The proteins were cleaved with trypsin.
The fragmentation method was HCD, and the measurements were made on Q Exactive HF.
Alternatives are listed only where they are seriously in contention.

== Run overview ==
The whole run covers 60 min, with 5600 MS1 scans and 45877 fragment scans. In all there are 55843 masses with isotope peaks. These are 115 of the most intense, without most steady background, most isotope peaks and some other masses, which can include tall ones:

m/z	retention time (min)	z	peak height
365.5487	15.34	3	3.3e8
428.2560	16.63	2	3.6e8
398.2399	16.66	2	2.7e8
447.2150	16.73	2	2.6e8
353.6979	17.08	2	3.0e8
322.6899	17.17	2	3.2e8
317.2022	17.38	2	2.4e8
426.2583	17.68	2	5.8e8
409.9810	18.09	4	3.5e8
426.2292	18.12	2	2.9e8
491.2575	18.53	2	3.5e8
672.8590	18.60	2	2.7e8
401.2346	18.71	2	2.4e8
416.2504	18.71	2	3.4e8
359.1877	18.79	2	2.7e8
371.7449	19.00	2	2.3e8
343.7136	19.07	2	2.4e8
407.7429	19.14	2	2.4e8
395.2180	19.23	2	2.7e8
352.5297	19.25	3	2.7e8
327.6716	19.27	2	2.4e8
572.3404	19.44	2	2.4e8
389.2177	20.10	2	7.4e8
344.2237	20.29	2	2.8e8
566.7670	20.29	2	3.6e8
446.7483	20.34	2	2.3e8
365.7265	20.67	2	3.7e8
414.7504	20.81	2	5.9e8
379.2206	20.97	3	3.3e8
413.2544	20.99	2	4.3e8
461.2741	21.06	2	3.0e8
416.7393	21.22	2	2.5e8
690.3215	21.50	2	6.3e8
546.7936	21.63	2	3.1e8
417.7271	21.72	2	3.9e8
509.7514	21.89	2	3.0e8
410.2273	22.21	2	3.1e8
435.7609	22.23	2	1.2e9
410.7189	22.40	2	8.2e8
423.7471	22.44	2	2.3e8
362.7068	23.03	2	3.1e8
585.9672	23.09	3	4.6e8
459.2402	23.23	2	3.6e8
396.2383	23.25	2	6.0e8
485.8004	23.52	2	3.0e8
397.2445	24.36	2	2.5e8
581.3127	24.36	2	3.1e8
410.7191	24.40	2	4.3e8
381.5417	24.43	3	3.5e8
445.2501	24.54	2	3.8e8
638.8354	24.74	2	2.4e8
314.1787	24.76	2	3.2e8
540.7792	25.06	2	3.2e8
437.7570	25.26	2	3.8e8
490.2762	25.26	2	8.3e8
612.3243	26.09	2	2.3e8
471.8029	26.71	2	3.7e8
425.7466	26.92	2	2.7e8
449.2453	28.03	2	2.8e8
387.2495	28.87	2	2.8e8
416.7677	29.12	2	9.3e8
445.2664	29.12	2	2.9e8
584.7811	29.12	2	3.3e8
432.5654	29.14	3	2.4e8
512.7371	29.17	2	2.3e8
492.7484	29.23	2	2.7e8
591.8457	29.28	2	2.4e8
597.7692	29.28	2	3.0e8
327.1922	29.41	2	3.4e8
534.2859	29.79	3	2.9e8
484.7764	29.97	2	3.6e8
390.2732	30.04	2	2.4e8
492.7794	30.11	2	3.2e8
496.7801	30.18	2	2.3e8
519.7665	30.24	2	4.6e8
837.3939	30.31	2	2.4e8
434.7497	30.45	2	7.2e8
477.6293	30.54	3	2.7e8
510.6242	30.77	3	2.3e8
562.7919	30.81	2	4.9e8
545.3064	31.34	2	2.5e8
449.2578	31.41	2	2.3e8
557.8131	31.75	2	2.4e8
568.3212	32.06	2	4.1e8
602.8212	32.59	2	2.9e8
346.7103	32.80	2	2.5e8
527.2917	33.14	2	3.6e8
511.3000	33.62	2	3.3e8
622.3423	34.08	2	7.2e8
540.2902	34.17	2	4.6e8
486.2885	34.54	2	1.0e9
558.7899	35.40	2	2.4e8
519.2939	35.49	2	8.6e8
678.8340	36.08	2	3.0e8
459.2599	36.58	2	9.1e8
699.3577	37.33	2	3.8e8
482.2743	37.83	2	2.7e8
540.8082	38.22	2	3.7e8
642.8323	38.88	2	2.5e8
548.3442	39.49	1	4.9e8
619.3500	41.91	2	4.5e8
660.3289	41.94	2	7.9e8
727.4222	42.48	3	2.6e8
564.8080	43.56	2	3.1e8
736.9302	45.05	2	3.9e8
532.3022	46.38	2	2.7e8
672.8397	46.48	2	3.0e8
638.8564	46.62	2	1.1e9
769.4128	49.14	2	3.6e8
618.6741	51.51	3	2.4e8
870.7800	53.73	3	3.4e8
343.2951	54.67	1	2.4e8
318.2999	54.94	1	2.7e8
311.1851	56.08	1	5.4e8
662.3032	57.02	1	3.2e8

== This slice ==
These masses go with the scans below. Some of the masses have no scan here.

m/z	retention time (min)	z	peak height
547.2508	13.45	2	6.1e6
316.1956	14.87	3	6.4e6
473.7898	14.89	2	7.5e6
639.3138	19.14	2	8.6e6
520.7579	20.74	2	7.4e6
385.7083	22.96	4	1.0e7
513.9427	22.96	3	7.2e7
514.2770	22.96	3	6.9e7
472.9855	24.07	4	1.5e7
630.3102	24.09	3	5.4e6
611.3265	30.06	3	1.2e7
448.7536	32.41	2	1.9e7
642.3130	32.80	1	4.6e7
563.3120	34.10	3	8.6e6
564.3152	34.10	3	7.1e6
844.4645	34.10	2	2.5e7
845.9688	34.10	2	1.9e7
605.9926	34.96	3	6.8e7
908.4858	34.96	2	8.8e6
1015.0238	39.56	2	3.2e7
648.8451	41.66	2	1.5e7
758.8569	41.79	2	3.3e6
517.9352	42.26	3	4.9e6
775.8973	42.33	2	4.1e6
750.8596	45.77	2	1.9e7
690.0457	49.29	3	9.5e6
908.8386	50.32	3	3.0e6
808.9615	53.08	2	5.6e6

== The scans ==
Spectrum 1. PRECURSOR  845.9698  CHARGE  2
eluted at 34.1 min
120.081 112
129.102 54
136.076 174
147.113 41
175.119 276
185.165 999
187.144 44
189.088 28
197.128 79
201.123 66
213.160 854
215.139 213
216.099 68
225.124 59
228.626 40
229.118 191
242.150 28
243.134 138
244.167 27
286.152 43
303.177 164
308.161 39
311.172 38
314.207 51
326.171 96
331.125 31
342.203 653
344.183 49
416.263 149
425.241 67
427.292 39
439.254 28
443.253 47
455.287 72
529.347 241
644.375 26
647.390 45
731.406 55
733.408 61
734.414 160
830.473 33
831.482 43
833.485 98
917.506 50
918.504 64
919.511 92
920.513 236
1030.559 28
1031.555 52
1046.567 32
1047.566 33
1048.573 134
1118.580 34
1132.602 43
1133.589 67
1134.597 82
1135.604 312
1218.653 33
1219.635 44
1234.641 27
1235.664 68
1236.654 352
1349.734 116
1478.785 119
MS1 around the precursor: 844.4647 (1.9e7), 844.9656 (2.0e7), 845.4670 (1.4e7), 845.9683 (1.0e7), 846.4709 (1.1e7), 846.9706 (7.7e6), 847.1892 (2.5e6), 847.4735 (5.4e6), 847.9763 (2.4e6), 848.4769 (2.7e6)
Suggested sequence: IVELTSQSVSDIIQR selected as M+3
Assignment confidence: confident, 98%
Other candidates: none
Ion assignments: 175.119 (y1) | 185.165 (a2) | 187.144 (internal LT-CO) | 189.088 (internal TS) | 197.128 (internal LT-H2O) | 201.123 (internal VE-CO) | 213.160 (b2) | 215.139 (internal LT) | 216.099 (internal SQ) | 225.124 (internal EL-H2O) | 229.118 (internal VE) | 242.150 (internal IQ) | 243.134 (internal EL) | 286.152 (y2-NH3) | 303.177 (y2) | 314.207 (a3) | 326.171 (internal ELT-H2O) | 342.203 (b3) | 344.183 (internal ELT) | 416.263 (y3) | 427.292 (a4) | 443.253 (internal VELT) | 455.287 (b4) | 529.347 (y4) | 644.375 (y5) | 731.406 (y6) | 830.473 (y7) | 831.482 (y7 13C) | 917.506 (y8) | 918.504 (y8 13C) | 919.511 (y8 13C2) | 920.513 (y8 13C3) | 1132.602 (y10)

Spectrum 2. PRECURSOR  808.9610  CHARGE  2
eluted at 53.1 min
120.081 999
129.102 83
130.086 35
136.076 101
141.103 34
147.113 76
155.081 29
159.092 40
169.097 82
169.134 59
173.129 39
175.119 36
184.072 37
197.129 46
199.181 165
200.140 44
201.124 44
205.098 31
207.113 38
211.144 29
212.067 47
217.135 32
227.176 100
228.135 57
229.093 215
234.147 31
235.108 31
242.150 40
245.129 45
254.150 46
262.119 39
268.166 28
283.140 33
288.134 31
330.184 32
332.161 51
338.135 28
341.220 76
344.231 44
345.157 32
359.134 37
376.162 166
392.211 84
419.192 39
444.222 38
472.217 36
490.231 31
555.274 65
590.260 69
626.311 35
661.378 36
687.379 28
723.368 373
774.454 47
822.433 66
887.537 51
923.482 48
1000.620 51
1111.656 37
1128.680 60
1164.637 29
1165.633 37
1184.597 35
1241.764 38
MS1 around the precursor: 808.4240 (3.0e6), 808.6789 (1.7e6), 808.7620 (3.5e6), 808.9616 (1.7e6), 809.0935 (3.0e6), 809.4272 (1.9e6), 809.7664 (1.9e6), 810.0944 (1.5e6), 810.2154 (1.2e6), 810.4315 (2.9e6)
Suggested sequence: NNFIQLLLNTWIK
Assignment confidence: confident, 99%
Other candidates: none
Ion assignments: 120.081 (imm(F)) | 129.102 (y1-H2O) | 130.086 (y1-NH3) | 147.113 (y1) | 159.092 (imm(W)) | 199.181 (internal LL-CO) | 200.140 (internal LN-CO) | 212.067 (b2-NH3) | 227.176 (internal LL) | 228.135 (internal LN) | 229.093 (b2) | 242.150 (internal IQ) | 262.119 (internal NF) | 288.134 (internal TW) | 341.220 (internal LLN) | 359.134 (b3-NH3) | 376.162 (b3) | 472.217 (b4-NH3) | 774.454 (y6) | 887.537 (y7) | 1000.620 (y8) | 1111.656 (y9-NH3) | 1128.680 (y9) | 1241.764 (y10)

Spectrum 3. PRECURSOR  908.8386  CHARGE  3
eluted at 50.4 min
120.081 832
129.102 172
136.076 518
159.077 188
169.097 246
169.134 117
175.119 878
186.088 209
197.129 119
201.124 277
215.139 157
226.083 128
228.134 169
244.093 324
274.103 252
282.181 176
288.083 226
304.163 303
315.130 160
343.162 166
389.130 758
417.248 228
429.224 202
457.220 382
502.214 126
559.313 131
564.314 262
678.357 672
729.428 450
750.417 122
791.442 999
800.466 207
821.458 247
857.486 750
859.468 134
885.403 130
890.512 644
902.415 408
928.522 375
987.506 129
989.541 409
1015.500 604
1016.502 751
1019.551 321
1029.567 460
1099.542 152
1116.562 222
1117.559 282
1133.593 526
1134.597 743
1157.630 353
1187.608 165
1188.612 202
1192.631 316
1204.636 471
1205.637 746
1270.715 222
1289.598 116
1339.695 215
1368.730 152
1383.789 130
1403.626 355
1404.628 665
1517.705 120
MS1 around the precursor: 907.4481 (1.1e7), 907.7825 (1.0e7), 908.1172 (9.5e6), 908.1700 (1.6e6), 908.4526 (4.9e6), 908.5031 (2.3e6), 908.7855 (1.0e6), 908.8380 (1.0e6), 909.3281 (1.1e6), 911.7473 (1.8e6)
Suggested sequence: GLSLLHEAPAPALLFYTAGAGLEALAR selected as M+2
Assignment confidence: confident, 99%
Other candidates: none
Ion assignments: 120.081 (imm(F)) | 136.076 (imm(Y)) | 175.119 (y1) | 186.088 (internal GAG) | 282.181 (internal PAL) | 559.313 (y5) | 729.428 (y7) | 750.417 (b7) | 800.466 (y8) | 821.458 (b8) | 857.486 (y9) | 928.522 (y10) | 989.541 (b10) | 1029.567 (y11) | 1157.630 (b12) | 1192.631 (y12) | 1270.715 (b13) | 1339.695 (y13) | 1383.789 (b14)

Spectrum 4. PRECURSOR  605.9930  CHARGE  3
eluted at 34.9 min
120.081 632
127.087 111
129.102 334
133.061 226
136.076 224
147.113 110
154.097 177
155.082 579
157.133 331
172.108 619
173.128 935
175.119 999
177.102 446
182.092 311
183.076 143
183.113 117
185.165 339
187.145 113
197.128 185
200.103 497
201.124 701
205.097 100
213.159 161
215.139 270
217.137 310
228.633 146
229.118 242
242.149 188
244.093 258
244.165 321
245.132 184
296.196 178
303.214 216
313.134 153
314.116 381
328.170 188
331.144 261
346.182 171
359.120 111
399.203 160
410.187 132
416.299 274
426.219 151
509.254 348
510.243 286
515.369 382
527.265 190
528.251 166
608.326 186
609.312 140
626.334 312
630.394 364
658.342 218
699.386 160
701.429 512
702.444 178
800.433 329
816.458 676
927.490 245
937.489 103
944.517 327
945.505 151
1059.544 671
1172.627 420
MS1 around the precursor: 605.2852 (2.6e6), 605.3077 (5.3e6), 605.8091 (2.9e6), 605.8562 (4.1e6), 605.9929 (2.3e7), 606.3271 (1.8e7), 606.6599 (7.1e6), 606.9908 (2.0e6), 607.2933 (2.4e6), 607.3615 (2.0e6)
Suggested sequence: QAMLTVLDQDADVLKR
Assignment confidence: likely, 75%
Other candidates: none
Ion assignments: 172.108 (a2) | 173.128 (internal TV-CO) | 175.119 (y1) | 182.092 (b2-H2O) | 183.076 (b2-NH3) | 183.113 (internal TV-H2O) | 185.165 (internal VL-CO) | 187.145 (internal LT-CO) | 197.128 (internal LT-H2O) | 200.103 (b2) | 201.124 (internal TV) | 213.159 (internal VL) | 215.139 (internal LT) | 217.137 (internal ML-CO) | 229.118 (internal LD) | 244.093 (internal DQ) | 245.132 (internal ML) | 303.214 (y2) | 313.134 (b3-H2O) | 314.116 (b3-NH3) | 328.170 (internal MLT-H2O) | 331.144 (b3) | 346.182 (internal MLT) | 359.120 (internal DQD) | 416.299 (y3) | 426.219 (b4-H2O) | 515.369 (y4) | 527.265 (b5-H2O) | 528.251 (b5-NH3) | 626.334 (b6-H2O) | 630.394 (y5) | 701.429 (y6) | 816.458 (y7) | 927.490 (y8-NH3) | 944.517 (y8) | 1059.544 (y9) | 1172.627 (y10)

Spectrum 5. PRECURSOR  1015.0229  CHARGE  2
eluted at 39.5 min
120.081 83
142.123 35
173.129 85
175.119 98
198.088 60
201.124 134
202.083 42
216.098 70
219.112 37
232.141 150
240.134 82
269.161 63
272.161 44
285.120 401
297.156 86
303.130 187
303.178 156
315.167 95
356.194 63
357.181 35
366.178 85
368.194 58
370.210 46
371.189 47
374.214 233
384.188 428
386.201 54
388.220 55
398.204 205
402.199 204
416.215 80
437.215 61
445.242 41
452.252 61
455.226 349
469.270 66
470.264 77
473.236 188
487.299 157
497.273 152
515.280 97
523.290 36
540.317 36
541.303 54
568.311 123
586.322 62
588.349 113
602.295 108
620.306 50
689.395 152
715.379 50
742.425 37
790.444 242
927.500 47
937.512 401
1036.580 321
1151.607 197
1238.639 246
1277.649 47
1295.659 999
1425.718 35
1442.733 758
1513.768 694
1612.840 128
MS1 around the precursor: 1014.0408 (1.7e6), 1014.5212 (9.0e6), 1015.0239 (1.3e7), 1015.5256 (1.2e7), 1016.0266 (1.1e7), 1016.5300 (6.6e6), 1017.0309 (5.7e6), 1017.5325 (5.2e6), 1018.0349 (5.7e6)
Suggested sequence: EKGSNLAFM[+15.9949]FRLPFAAGR selected as M+1
Assignment confidence: possible, 45%
Other candidates: EKGATVITHLTAFDPAGSGR selected as M+1 [unlikely, 10%]; EKAGTVITHLTAFDPAGSGR selected as M+1 [unlikely, 10%]
Ion assignments under the best match: 120.081 (imm(F)) | 175.119 (y1) | 232.141 (y2) | 240.134 (b2-H2O) | 297.156 (b3-H2O) | 303.178 (y3) | 315.167 (b3) | 374.214 (y4) | 384.188 (b4-H2O) | 402.199 (b4)

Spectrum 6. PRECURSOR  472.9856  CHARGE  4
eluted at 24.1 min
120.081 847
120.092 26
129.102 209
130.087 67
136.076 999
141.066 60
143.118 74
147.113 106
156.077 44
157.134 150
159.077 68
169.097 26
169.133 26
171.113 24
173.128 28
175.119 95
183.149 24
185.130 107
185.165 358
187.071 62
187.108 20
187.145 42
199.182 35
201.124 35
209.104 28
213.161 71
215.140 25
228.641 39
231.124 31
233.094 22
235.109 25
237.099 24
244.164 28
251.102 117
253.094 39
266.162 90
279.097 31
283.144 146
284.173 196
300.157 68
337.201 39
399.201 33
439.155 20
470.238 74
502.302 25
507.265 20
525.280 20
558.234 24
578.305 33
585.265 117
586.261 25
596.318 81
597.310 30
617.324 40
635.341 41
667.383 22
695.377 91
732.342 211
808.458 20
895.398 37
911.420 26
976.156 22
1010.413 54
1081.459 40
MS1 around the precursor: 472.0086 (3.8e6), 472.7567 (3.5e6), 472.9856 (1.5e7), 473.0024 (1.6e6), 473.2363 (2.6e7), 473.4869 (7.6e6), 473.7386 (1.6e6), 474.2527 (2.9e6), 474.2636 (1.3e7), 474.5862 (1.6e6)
Suggested sequence: KHASTAVIADYFDADHK
Assignment confidence: confident, 99%
Other candidates: none
Ion assignments: 120.081 (imm(F)) | 129.102 (y1-H2O) | 130.087 (y1-NH3) | 136.076 (imm(Y)) | 141.066 (internal AS-H2O) | 143.118 (internal AV-CO) | 147.113 (y1) | 157.134 (internal IA-CO) | 159.077 (internal AS) | 171.113 (internal AV) | 185.130 (internal IA) | 185.165 (internal VI-CO) | 187.071 (internal AD) | 209.104 (internal HA) | 213.161 (internal VI) | 251.102 (internal DY-CO) | 253.094 (internal DH) | 266.162 (b2) | 279.097 (internal DY) | 284.173 (y2) | 300.157 (internal IAD) | 337.201 (b3) | 399.201 (y3) | 439.155 (internal DADH) | 470.238 (y4) | 507.265 (b5-H2O) | 525.280 (b5) | 578.305 (b6-H2O) | 585.265 (y5) | 596.318 (b6) | 695.377 (b7) | 732.342 (y6) | 808.458 (b8) | 895.398 (y7) | 1010.413 (y8) | 1081.459 (y9)

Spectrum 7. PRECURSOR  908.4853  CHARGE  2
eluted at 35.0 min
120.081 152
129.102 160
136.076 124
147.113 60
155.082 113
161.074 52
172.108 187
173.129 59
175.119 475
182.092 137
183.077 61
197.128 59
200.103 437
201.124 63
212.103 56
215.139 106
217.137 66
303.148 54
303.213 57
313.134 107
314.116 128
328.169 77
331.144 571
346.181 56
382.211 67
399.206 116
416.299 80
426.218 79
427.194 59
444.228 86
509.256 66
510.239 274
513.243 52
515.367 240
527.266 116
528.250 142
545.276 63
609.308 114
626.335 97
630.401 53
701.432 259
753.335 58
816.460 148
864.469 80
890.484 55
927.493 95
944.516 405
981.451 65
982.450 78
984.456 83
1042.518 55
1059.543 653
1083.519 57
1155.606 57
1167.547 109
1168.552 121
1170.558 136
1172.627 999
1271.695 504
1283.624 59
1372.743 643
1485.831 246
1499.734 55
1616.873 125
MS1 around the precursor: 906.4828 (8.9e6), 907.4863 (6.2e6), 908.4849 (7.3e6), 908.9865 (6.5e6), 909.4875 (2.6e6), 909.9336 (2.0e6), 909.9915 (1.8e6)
Suggested sequence: QAMLTVLDQDADVLKR
Assignment confidence: likely, 75%
Other candidates: none
Ion assignments: 172.108 (a2) | 173.129 (internal TV-CO) | 175.119 (y1) | 182.092 (b2-H2O) | 183.077 (b2-NH3) | 197.128 (internal LT-H2O) | 200.103 (b2) | 201.124 (internal TV) | 215.139 (internal LT) | 303.148 (a3) | 303.213 (y2) | 313.134 (b3-H2O) | 314.116 (b3-NH3) | 328.169 (internal MLT-H2O) | 331.144 (b3) | 346.181 (internal MLT) | 416.299 (y3) | 426.218 (b4-H2O) | 444.228 (b4) | 515.367 (y4) | 527.266 (b5-H2O) | 528.250 (b5-NH3) | 545.276 (b5) | 626.335 (b6-H2O) | 701.432 (y6) | 816.460 (y7) | 927.493 (y8-NH3) | 944.516 (y8) | 1042.518 (y9-NH3) | 1059.543 (y9) | 1155.606 (y10-NH3) | 1172.627 (y10) | 1271.695 (y11) | 1372.743 (y12) | 1485.831 (y13) | 1616.873 (y14)

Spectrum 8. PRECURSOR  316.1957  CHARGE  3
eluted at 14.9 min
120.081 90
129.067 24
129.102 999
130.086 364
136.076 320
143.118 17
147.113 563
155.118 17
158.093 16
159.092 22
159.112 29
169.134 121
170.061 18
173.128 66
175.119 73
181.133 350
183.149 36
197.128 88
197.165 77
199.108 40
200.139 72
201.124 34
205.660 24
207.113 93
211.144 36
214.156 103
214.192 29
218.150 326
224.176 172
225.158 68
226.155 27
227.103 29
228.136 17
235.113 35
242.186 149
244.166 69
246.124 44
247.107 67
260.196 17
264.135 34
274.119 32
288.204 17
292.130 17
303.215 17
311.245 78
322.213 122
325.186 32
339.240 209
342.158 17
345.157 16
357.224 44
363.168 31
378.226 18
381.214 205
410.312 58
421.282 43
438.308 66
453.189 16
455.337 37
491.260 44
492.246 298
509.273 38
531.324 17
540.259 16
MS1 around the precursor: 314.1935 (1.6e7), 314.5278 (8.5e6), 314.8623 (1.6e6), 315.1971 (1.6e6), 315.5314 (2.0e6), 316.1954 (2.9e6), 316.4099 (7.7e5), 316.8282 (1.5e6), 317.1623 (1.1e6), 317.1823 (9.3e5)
Suggested sequence: KIPVQYAK
Assignment confidence: confident, 99%
Other candidates: none
Ion assignments: 129.102 (y1-H2O) | 130.086 (y1-NH3) | 136.076 (imm(Y)) | 147.113 (y1) | 169.134 (internal PV-CO) | 197.128 (internal PV) | 200.139 (y2-H2O) | 201.124 (y2-NH3) | 211.144 (b4-NH3^2) | 214.192 (a2) | 218.150 (y2) | 224.176 (b2-H2O) | 225.158 (b2-NH3) | 228.136 (internal VQ) | 242.186 (b2) | 264.135 (internal QY-CO) | 292.130 (internal QY) | 311.245 (a3) | 322.213 (b3-NH3) | 325.186 (internal PVQ) | 339.240 (b3) | 363.168 (internal QYA) | 381.214 (y3) | 410.312 (a4) | 421.282 (b4-NH3) | 438.308 (b4) | 491.260 (y4-H2O) | 492.246 (y4-NH3) | 509.273 (y4)

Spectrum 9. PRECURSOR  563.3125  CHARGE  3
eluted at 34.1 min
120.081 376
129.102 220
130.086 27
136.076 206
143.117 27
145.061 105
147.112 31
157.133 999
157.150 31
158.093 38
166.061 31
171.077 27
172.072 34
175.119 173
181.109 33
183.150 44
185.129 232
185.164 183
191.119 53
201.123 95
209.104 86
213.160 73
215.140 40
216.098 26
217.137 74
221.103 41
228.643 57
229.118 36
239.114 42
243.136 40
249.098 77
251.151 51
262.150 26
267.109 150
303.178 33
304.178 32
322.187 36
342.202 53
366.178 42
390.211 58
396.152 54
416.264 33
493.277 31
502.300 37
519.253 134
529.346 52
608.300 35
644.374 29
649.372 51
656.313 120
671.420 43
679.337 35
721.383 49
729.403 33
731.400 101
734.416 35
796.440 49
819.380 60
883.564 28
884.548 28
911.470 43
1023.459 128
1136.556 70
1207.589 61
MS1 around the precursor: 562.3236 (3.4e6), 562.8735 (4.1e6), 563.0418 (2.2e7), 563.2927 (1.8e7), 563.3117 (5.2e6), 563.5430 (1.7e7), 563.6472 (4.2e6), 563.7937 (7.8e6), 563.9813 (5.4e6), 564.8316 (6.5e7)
Suggested sequence: IVELTSQSVSDIIQR
Assignment confidence: probable, 90%
Other candidates: none
Ion assignments: 158.093 (y1-NH3) | 175.119 (y1) | 185.164 (a2) | 213.160 (b2) | 303.178 (y2) | 342.202 (b3) | 416.264 (y3) | 529.346 (y4) | 644.374 (y5) | 731.400 (y6)
Probably co-isolated: AIVEHEILHALGFYHEQSR (4+), giving 185.129 (b2) | 262.150 (y2) | 390.211 (y3) | 519.253 (y4) | 656.313 (y5) | 819.380 (y6) | 1023.459 (y8) | 1136.556 (y9) | 1207.589 (y10)

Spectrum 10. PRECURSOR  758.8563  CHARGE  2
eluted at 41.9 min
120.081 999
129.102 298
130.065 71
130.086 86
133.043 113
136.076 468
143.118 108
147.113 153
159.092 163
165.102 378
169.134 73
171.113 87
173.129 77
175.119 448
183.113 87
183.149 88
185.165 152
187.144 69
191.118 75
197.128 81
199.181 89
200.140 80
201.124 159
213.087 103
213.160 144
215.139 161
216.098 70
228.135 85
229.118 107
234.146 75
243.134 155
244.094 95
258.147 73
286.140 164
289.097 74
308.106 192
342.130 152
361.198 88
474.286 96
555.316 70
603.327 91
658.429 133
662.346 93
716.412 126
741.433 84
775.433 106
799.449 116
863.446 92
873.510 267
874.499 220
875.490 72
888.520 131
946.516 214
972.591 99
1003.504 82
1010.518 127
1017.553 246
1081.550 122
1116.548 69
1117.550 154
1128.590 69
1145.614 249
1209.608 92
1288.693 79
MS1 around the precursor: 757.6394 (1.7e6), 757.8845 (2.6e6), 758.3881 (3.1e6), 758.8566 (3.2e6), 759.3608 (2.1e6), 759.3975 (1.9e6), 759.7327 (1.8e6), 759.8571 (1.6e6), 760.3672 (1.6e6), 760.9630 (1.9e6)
Suggested sequence: FC[+57.0215]QAFM[+15.9949]LELWR
Assignment confidence: confident, 99%
Other candidates: none
Ion assignments: 120.081 (imm(F)) | 133.043 (imm(C(cam))) | 159.092 (imm(W)) | 175.119 (y1) | 308.106 (b2) | 361.198 (y2) | 474.286 (y3) | 603.327 (y4) | 716.412 (y5) | 799.449 (y6-CH4SO) | 863.446 (y6) | 946.516 (y7-CH4SO) | 1010.518 (y7) | 1017.553 (y8-CH4SO) | 1081.550 (y8) | 1145.614 (y9-CH4SO) | 1209.608 (y9)

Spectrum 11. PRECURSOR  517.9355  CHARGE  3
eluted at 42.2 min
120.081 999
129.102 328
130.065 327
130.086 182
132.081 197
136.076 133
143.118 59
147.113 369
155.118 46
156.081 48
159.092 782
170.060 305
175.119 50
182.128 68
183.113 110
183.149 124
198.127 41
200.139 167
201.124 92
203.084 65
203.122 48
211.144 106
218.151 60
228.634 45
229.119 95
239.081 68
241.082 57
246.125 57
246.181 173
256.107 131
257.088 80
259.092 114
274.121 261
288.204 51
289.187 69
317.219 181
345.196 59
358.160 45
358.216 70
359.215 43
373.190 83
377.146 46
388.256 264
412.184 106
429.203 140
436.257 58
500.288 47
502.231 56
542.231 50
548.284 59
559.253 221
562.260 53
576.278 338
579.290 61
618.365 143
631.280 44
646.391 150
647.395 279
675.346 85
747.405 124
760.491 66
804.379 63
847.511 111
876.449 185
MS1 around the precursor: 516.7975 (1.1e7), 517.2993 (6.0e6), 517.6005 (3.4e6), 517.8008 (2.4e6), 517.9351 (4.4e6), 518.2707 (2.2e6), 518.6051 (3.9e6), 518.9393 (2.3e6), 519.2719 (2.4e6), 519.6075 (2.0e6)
Suggested sequence: KADNFVEEVMAAVK selected as M+1
Assignment confidence: confident, 99%
Other candidates: none
Ion assignments: 120.081 (imm(F)) | 129.102 (y1-H2O) | 130.086 (y1-NH3) | 147.113 (y1) | 182.128 (b2-H2O) | 183.113 (b2-NH3) | 200.139 (b2) | 201.124 (internal VE-CO) | 203.084 (internal MA) | 229.119 (internal VE) | 241.082 (internal EE-H2O) | 246.181 (y2) | 259.092 (internal EE) | 274.121 (internal MAA) | 317.219 (y3) | 358.160 (internal VEE) | 373.190 (internal VMAA) | 377.146 (internal DNF) | 388.256 (y4) | 412.184 (b4-NH3) | 548.284 (a5) | 559.253 (b5-NH3) | 576.278 (b5) | 618.365 (y6) | 675.346 (b6) | 747.405 (y7) | 876.449 (y8)

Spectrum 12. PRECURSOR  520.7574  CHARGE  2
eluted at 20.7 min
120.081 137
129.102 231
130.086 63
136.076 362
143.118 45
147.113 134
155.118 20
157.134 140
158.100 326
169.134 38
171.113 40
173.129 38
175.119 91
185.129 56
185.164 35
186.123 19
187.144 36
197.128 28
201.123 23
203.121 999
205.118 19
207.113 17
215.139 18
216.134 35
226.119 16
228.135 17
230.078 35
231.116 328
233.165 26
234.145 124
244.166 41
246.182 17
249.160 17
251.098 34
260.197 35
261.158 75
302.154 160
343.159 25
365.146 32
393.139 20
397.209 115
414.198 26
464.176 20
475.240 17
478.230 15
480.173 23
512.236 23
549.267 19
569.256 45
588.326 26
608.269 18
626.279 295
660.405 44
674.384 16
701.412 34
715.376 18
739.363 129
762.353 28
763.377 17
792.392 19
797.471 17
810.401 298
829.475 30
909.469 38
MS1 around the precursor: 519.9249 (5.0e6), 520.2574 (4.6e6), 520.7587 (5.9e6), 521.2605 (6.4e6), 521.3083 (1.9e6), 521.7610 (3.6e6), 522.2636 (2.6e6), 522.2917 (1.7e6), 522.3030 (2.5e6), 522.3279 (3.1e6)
Suggested sequence: MVAIGGDYSK
Assignment confidence: confident, 99%
Other candidates: none
Ion assignments: 129.102 (y1-H2O) | 130.086 (y1-NH3) | 136.076 (imm(Y)) | 143.118 (internal VA-CO) | 147.113 (y1) | 157.134 (internal AI-CO) | 171.113 (internal VA) | 185.129 (internal AI) | 203.121 (a2) | 216.134 (y2-H2O) | 228.135 (internal IGG) | 230.078 (internal GGD) | 231.116 (b2) | 234.145 (y2) | 302.154 (b3) | 343.159 (internal IGGD) | 393.139 (internal GGDY) | 397.209 (y3) | 512.236 (y4) | 569.256 (y5) | 608.269 (y6-H2O) | 626.279 (y6) | 739.363 (y7) | 792.392 (y8-H2O) | 810.401 (y8) | 909.469 (y9)

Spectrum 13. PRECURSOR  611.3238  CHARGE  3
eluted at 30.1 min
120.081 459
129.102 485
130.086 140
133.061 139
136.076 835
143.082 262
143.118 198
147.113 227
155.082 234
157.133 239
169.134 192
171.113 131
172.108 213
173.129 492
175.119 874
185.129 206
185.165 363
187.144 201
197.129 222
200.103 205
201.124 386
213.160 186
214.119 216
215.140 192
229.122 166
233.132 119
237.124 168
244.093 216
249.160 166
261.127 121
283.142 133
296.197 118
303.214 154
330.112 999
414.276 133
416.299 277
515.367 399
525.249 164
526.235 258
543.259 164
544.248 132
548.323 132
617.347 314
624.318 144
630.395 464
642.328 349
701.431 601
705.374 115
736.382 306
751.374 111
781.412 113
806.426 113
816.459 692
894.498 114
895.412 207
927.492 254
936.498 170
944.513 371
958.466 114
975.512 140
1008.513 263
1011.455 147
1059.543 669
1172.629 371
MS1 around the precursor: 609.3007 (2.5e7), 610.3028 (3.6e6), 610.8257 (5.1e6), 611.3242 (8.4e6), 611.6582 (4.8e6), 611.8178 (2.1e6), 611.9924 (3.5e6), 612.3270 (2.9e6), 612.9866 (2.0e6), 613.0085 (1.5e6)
Suggested sequence: QAM[+15.9949]LTVLDQDADVLKR
Assignment confidence: likely, 75%
Other candidates: none
Ion assignments: 172.108 (a2) | 173.129 (internal TV-CO) | 175.119 (y1) | 185.165 (internal VL-CO) | 187.144 (internal LT-CO) | 197.129 (internal LT-H2O) | 200.103 (b2) | 201.124 (internal TV) | 213.160 (internal VL) | 215.140 (internal LT) | 233.132 (internal M[+15.9949]L-CO) | 244.093 (internal DQ) | 261.127 (internal M[+15.9949]L) | 283.142 (b3-CH4SO) | 303.214 (y2) | 330.112 (b3-NH3) | 416.299 (y3) | 515.367 (y4) | 543.259 (b5-H2O) | 544.248 (b5-NH3) | 630.395 (y5) | 642.328 (b6-H2O) | 701.431 (y6) | 816.459 (y7) | 927.492 (y8-NH3) | 944.513 (y8) | 1059.543 (y9) | 1172.629 (y10)

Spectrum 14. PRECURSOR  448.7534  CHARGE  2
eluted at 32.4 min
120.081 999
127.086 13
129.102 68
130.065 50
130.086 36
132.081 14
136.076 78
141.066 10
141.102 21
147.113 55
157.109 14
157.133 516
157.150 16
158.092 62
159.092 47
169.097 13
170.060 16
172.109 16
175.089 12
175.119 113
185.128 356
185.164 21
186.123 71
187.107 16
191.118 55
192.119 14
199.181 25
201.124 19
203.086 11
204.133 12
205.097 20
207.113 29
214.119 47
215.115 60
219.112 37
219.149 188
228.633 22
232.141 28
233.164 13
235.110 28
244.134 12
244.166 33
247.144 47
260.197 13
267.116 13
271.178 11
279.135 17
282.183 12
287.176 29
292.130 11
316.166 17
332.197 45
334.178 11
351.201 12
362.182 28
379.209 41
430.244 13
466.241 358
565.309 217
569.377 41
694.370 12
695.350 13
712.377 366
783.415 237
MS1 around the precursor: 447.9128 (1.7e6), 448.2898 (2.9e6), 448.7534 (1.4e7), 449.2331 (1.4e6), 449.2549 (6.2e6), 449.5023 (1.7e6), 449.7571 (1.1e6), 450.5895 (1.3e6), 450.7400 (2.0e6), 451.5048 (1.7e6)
Suggested sequence: IAFVSFGR
Assignment confidence: confident, 99%
Other candidates: none
Ion assignments: 120.081 (imm(F)) | 157.109 (y1-H2O) | 157.133 (a2) | 158.092 (y1-NH3) | 169.097 (internal VS-H2O) | 175.119 (y1) | 185.128 (b2) | 187.107 (internal VS) | 191.118 (internal AF-CO) | 192.119 (internal AF-CO 13C) | 205.097 (internal FG) | 207.113 (internal SF-CO) | 215.115 (y2-NH3) | 219.112 (internal AF) | 219.149 (internal FV-CO) | 232.141 (y2) | 235.110 (internal SF) | 247.144 (internal FV) | 292.130 (internal SFG) | 316.166 (internal FVS-H2O) | 332.197 (b3) | 334.178 (internal FVS) | 362.182 (y3-NH3) | 379.209 (y3) | 466.241 (y4) | 565.309 (y5) | 694.370 (y6-H2O) | 695.350 (y6-NH3) | 712.377 (y6) | 783.415 (y7)

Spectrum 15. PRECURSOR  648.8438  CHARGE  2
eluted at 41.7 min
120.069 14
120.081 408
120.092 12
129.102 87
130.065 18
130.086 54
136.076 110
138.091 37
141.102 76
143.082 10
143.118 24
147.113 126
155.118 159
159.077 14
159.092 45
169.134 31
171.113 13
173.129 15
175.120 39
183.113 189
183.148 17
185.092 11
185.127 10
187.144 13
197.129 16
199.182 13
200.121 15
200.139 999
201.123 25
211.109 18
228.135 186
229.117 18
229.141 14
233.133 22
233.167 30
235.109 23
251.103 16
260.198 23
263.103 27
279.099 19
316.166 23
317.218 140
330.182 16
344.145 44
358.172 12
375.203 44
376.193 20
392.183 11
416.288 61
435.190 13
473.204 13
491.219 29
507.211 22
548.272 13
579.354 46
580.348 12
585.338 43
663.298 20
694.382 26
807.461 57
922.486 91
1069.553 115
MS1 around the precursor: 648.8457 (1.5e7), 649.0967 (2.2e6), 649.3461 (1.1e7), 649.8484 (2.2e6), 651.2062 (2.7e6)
Suggested sequence: NLFDLDYVGIK
Assignment confidence: confident, 99%
Other candidates: none
Ion assignments: 120.081 (imm(F)) | 129.102 (y1-H2O) | 130.086 (y1-NH3) | 136.076 (imm(Y)) | 143.118 (internal GI-CO) | 147.113 (y1) | 171.113 (internal GI) | 200.139 (a2) | 201.123 (internal DL-CO) | 211.109 (b2-NH3) | 228.135 (b2) | 229.117 (internal DL) | 235.109 (internal FD-CO) | 251.103 (internal DY-CO) | 260.198 (y2) | 263.103 (internal FD) | 279.099 (internal DY) | 317.218 (y3) | 344.145 (internal DLD) | 358.172 (b3-NH3) | 375.203 (b3) | 392.183 (internal LDY) | 416.288 (y4) | 435.190 (internal DYVG) | 473.204 (b4-NH3) | 507.211 (internal DLDY) | 579.354 (y5) | 694.382 (y6) | 807.461 (y7) | 922.486 (y8) | 1069.553 (y9)

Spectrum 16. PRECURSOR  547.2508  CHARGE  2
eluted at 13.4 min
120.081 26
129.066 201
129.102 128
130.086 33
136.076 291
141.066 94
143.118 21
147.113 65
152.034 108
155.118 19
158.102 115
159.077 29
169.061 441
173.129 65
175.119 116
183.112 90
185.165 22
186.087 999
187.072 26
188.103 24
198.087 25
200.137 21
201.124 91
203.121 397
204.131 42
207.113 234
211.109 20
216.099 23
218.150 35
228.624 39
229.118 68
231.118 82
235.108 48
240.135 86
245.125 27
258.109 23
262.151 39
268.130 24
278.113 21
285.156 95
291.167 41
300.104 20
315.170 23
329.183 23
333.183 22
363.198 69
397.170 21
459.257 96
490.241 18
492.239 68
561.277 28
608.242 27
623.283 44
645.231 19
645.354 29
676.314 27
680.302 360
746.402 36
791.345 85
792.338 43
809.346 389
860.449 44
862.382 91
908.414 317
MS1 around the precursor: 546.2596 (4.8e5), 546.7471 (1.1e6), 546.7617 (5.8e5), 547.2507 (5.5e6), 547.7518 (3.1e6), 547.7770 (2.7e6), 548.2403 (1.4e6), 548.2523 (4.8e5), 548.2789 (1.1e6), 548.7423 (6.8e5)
Suggested sequence: GQVEGME[+14.0157]SSR
Assignment confidence: possible, 45%
Other candidates: none
Ion assignments: 159.077 (internal EG-CO) | 169.061 (b2-NH3) | 175.119 (y1) | 186.087 (b2) | 187.072 (internal EG) | 201.124 (internal VE-CO) | 211.109 (internal VE-H2O) | 229.118 (internal VE) | 245.125 (y2-NH3) | 262.151 (y2) | 268.130 (b3-NH3) | 285.156 (b3) | 397.170 (b4-NH3) | 492.239 (y4) | 623.283 (y5) | 680.302 (y6) | 809.346 (y7) | 908.414 (y8)

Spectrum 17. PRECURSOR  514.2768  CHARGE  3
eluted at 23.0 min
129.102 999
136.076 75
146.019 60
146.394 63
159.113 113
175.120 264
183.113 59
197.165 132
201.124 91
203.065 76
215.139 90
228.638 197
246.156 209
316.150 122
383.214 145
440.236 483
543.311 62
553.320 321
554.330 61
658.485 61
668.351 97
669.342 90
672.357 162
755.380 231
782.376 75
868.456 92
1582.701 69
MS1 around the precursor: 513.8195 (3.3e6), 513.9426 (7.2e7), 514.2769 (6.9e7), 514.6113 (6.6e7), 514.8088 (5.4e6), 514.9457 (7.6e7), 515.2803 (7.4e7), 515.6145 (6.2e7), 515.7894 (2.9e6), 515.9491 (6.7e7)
Suggested sequence: KLDSVELSDLGHAR selected as M+1
Assignment confidence: confident, 99%
Other candidates: none
Ion assignments: 175.120 (y1) | 183.113 (internal LS-H2O) | 201.124 (internal LS) | 203.065 (internal DS) | 246.156 (y2) | 316.150 (internal LDS) | 383.214 (y3) | 440.236 (y4) | 543.311 (b5) | 553.320 (y5) | 668.351 (y6) | 672.357 (b6) | 755.380 (y7) | 868.456 (y8)

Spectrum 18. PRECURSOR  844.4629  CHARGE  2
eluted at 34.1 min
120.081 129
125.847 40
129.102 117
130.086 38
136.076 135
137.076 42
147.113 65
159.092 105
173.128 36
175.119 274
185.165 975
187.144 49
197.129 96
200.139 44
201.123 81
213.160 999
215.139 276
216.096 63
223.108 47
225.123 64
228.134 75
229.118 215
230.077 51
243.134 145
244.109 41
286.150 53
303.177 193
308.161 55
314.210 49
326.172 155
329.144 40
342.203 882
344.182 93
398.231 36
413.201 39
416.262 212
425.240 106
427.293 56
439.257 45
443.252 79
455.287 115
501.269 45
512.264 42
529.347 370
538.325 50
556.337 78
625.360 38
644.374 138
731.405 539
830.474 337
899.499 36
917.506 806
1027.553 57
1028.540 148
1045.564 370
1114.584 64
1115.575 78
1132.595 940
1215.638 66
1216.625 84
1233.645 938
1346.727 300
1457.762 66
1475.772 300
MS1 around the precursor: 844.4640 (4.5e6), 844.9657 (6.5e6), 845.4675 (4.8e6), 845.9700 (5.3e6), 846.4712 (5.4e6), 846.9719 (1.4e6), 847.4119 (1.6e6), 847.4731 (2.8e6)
Same neutral mass as scan 9, at another charge and at about the same time. Recurring here: that scan's b2, b3, y1, y2, y3, y4, y5 and y6.
Suggested sequence: IVELTSQSVSDIIQR
Assignment confidence: confident, 99%
Other candidates: none
Ion assignments: 175.119 (y1) | 185.165 (a2) | 187.144 (internal LT-CO) | 197.129 (internal LT-H2O) | 201.123 (internal VE-CO) | 213.160 (b2) | 215.139 (internal LT) | 225.123 (internal EL-H2O) | 229.118 (internal VE) | 243.134 (internal EL) | 286.150 (y2-NH3) | 303.177 (y2) | 314.210 (a3) | 326.172 (internal ELT-H2O) | 342.203 (b3) | 344.182 (internal ELT) | 416.262 (y3) | 427.293 (a4) | 443.252 (internal VELT) | 455.287 (b4) | 529.347 (y4) | 538.325 (b5-H2O) | 556.337 (b5) | 625.360 (b6-H2O) | 644.374 (y5) | 731.405 (y6) | 830.474 (y7) | 899.499 (y8-H2O) | 917.506 (y8) | 1027.553 (y9-H2O) | 1028.540 (y9-NH3) | 1045.564 (y9) | 1114.584 (y10-H2O) | 1115.575 (y10-NH3) | 1132.595 (y10) | 1215.638 (y11-H2O) | 1216.625 (y11-NH3) | 1233.645 (y11) | 1346.727 (y12) | 1457.762 (y13-H2O) | 1475.772 (y13)

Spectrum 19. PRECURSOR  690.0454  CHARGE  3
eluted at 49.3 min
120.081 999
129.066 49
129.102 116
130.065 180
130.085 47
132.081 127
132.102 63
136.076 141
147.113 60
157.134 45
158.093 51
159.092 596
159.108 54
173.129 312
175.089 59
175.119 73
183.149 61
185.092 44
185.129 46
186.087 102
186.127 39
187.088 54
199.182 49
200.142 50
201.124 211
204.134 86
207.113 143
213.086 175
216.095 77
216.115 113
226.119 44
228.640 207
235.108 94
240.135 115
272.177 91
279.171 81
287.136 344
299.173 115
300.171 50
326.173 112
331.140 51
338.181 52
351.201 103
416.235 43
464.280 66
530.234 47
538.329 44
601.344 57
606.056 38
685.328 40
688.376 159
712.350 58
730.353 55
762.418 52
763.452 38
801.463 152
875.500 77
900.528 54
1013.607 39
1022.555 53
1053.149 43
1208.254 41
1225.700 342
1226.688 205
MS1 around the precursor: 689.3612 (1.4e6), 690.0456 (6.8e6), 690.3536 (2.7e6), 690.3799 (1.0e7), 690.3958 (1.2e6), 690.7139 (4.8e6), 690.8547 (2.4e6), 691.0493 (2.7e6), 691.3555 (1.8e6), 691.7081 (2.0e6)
Suggested sequence: ISGWTNALPDLVISHLFGK
Assignment confidence: confident, 99%
Other candidates: none
Ion assignments: 120.081 (imm(F)) | 129.102 (y1-H2O) | 130.085 (y1-NH3) | 147.113 (y1) | 157.134 (internal AL-CO) | 158.093 (internal NA-CO) | 159.092 (imm(W)) | 173.129 (a2) | 185.092 (internal PD-CO) | 185.129 (internal AL) | 186.087 (internal NA) | 201.124 (b2) | 204.134 (y2) | 213.086 (internal PD) | 240.135 (b3-H2O) | 287.136 (internal TNA) | 299.173 (internal NAL) | 331.140 (internal SGW) | 338.181 (internal ISH) | 351.201 (y3) | 464.280 (y4) | 601.344 (y5) | 688.376 (y6) | 712.350 (b7-H2O) | 730.353 (b7) | 762.418 (y14^2) | 801.463 (y7) | 900.528 (y8) | 1013.607 (y9) | 1225.700 (y11)

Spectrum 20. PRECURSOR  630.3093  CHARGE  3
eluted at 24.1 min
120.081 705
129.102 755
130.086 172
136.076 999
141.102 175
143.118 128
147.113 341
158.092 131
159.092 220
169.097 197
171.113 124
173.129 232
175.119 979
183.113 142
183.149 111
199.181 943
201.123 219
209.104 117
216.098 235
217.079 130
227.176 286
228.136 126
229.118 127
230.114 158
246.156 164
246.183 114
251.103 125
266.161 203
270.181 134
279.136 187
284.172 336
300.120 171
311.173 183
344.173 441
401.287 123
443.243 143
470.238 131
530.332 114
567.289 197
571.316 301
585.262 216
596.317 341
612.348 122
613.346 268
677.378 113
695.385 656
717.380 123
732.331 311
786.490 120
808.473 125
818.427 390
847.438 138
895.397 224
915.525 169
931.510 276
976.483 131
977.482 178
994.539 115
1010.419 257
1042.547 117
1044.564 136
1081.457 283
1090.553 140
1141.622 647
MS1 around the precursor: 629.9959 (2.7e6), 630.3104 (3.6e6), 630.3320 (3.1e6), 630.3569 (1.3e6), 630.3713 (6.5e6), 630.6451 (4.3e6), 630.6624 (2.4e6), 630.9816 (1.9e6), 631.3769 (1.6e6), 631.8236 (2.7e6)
Same neutral mass as scan 6, in a different charge state and at about the same time. Recurring here: scan 6's y1, y2, y4, y5, y6, y7, y8 and y9.
Suggested sequence: KHASTAVIADYFDADHK
Assignment confidence: confident, 99%
Other candidates: none
Ion assignments: 120.081 (imm(F)) | 129.102 (y1-H2O) | 130.086 (y1-NH3) | 136.076 (imm(Y)) | 147.113 (y1) | 266.161 (b2) | 284.172 (y2) | 470.238 (y4) | 585.262 (y5) | 596.317 (b6) | 677.378 (b7-H2O) | 695.385 (b7) | 732.331 (y6) | 808.473 (b8) | 895.397 (y7) | 994.539 (b10) | 1010.419 (y8) | 1081.457 (y9)

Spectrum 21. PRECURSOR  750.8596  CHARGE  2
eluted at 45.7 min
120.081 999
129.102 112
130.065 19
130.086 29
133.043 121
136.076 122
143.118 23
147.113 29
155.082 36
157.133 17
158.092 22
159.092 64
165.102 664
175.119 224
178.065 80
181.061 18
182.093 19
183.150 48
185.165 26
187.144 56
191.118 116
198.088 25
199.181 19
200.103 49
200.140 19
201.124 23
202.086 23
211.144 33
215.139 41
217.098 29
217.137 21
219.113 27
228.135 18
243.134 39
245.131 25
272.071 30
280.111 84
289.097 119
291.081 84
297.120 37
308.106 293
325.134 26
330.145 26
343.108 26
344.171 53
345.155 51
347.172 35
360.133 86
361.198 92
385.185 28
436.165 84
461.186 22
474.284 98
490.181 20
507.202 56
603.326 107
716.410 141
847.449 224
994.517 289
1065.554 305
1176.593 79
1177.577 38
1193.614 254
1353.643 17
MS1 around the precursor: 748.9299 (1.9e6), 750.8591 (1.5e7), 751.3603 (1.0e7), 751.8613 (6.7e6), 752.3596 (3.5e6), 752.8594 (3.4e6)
Relative to scan 10, this peptide measures about 15.99 Da lighter. The peaks in common include scan 10's b2, y1, y2, y3, y4 and y5. Moved by the same mass: scan 10's y6 to 847.449, y7 to 994.517, y8 to 1065.554, y9 to 1193.614.
Suggested sequence: FC[+57.0215]QAFMLELWR
Assignment confidence: confident, 99%
Other candidates: none
Ion assignments: 120.081 (imm(F)) | 133.043 (imm(C(cam))) | 158.092 (y1-NH3) | 159.092 (imm(W)) | 175.119 (y1) | 191.118 (internal AF-CO) | 200.103 (internal QA) | 215.139 (internal LE-CO) | 217.137 (internal ML-CO) | 219.113 (internal AF) | 243.134 (internal LE) | 245.131 (internal ML) | 280.111 (a2) | 289.097 (internal C[+57.0215]Q) | 308.106 (b2) | 344.171 (y2-NH3) | 347.172 (internal QAF) | 360.133 (internal C[+57.0215]QA) | 361.198 (y2) | 436.165 (b3) | 474.284 (y3) | 490.181 (b4-NH3) | 507.202 (b4) | 603.326 (y4) | 716.410 (y5) | 847.449 (y6) | 994.517 (y7) | 1065.554 (y8) | 1176.593 (y9-NH3) | 1193.614 (y9) | 1353.643 (y10)

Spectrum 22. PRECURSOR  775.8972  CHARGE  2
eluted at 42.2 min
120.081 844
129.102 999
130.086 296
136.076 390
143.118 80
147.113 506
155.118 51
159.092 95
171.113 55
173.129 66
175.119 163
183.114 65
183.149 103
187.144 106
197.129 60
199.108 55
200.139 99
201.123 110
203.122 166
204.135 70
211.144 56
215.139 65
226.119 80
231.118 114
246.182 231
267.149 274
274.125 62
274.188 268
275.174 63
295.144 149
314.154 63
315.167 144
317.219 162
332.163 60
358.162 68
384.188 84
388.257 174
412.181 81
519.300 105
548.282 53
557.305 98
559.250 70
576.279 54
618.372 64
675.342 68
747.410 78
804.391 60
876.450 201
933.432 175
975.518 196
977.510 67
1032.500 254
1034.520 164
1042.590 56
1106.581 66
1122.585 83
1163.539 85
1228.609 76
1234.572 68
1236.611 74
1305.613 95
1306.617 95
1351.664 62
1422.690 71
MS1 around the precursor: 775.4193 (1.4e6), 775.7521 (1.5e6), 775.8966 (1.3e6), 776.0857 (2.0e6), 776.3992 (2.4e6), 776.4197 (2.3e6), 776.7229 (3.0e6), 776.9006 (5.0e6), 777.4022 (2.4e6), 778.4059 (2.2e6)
Suggested sequence: KADNFVEEVMAAVK
Assignment confidence: confident, 99%
Other candidates: none
Ion assignments: 120.081 (imm(F)) | 129.102 (y1-H2O) | 130.086 (y1-NH3) | 143.118 (internal AV-CO) | 147.113 (y1) | 171.113 (internal AV) | 183.114 (b2-NH3) | 200.139 (b2) | 203.122 (internal VM-CO) | 231.118 (internal VM) | 246.182 (y2) | 315.167 (b3) | 317.219 (y3) | 358.162 (internal VEE) | 388.257 (y4) | 412.181 (b4-NH3) | 519.300 (y5) | 548.282 (a5) | 559.250 (b5-NH3) | 576.279 (b5) | 618.372 (y6) | 675.342 (b6) | 747.410 (y7) | 804.391 (b7) | 876.450 (y8) | 933.432 (b8) | 975.518 (y9) | 1032.500 (b9) | 1122.585 (y10) | 1163.539 (b10) | 1234.572 (b11) | 1305.613 (b12) | 1306.617 (b12 13C) | 1351.664 (y12) | 1422.690 (y13)

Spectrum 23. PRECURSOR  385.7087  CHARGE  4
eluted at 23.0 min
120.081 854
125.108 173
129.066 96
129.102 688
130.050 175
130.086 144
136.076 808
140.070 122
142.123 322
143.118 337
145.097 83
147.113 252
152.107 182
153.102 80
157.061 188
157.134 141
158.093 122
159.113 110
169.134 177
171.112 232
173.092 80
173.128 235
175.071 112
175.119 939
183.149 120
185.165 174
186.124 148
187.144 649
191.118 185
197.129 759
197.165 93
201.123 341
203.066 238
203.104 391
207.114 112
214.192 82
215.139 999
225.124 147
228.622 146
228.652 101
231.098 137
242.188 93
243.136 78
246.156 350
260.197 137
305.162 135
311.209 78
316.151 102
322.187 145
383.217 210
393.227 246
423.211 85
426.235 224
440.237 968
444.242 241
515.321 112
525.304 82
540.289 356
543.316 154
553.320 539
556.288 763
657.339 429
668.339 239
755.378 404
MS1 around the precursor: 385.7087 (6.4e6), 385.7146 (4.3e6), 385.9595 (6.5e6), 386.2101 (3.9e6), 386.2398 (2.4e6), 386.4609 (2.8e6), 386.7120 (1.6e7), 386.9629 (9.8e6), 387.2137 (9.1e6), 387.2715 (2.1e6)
Suggested sequence: KLDSVELSDLGHAR
Assignment confidence: confident, 99%
Other candidates: none
Ion assignments: 158.093 (y1-NH3) | 175.119 (y1) | 214.192 (a2) | 242.188 (b2) | 246.156 (y2) | 316.151 (internal LDS) | 383.217 (y3) | 393.227 (b7^2) | 423.211 (y4-NH3) | 426.235 (b4-H2O) | 440.237 (y4) | 444.242 (b4) | 515.321 (a5) | 525.304 (b5-H2O) | 543.316 (b5) | 553.320 (y5) | 668.339 (y6) | 755.378 (y7)

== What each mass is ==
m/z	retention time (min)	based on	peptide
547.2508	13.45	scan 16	GQVEGME[+14.0157]SSR (only a guess)
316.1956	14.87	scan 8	KIPVQYAK
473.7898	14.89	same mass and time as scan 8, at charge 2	KIPVQYAK
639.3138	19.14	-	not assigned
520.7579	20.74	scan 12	MVAIGGDYSK
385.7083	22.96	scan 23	KLDSVELSDLGHAR
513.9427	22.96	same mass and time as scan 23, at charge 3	KLDSVELSDLGHAR
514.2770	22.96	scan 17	KLDSVELSDLGHAR selected as M+1
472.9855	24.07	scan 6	KHASTAVIADYFDADHK
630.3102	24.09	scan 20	KHASTAVIADYFDADHK
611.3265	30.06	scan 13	QAM[+15.9949]LTVLDQDADVLKR (uncertain)
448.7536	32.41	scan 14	IAFVSFGR
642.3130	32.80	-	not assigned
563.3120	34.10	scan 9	IVELTSQSVSDIIQR
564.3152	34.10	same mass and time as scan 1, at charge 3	IVELTSQSVSDIIQR selected as M+3
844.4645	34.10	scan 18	IVELTSQSVSDIIQR
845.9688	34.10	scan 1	IVELTSQSVSDIIQR selected as M+3
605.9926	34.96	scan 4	QAMLTVLDQDADVLKR (uncertain)
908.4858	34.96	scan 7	QAMLTVLDQDADVLKR (uncertain)
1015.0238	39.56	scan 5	EKGSNLAFM[+15.9949]FRLPFAAGR selected as M+1 (only a guess)
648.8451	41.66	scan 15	NLFDLDYVGIK
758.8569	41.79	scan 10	FC[+57.0215]QAFM[+15.9949]LELWR
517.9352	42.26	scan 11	KADNFVEEVMAAVK selected as M+1
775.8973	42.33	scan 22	KADNFVEEVMAAVK
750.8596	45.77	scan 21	FC[+57.0215]QAFMLELWR
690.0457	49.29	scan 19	ISGWTNALPDLVISHLFGK
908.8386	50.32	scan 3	GLSLLHEAPAPALLFYTAGAGLEALAR selected as M+2
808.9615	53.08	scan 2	NNFIQLLLNTWIK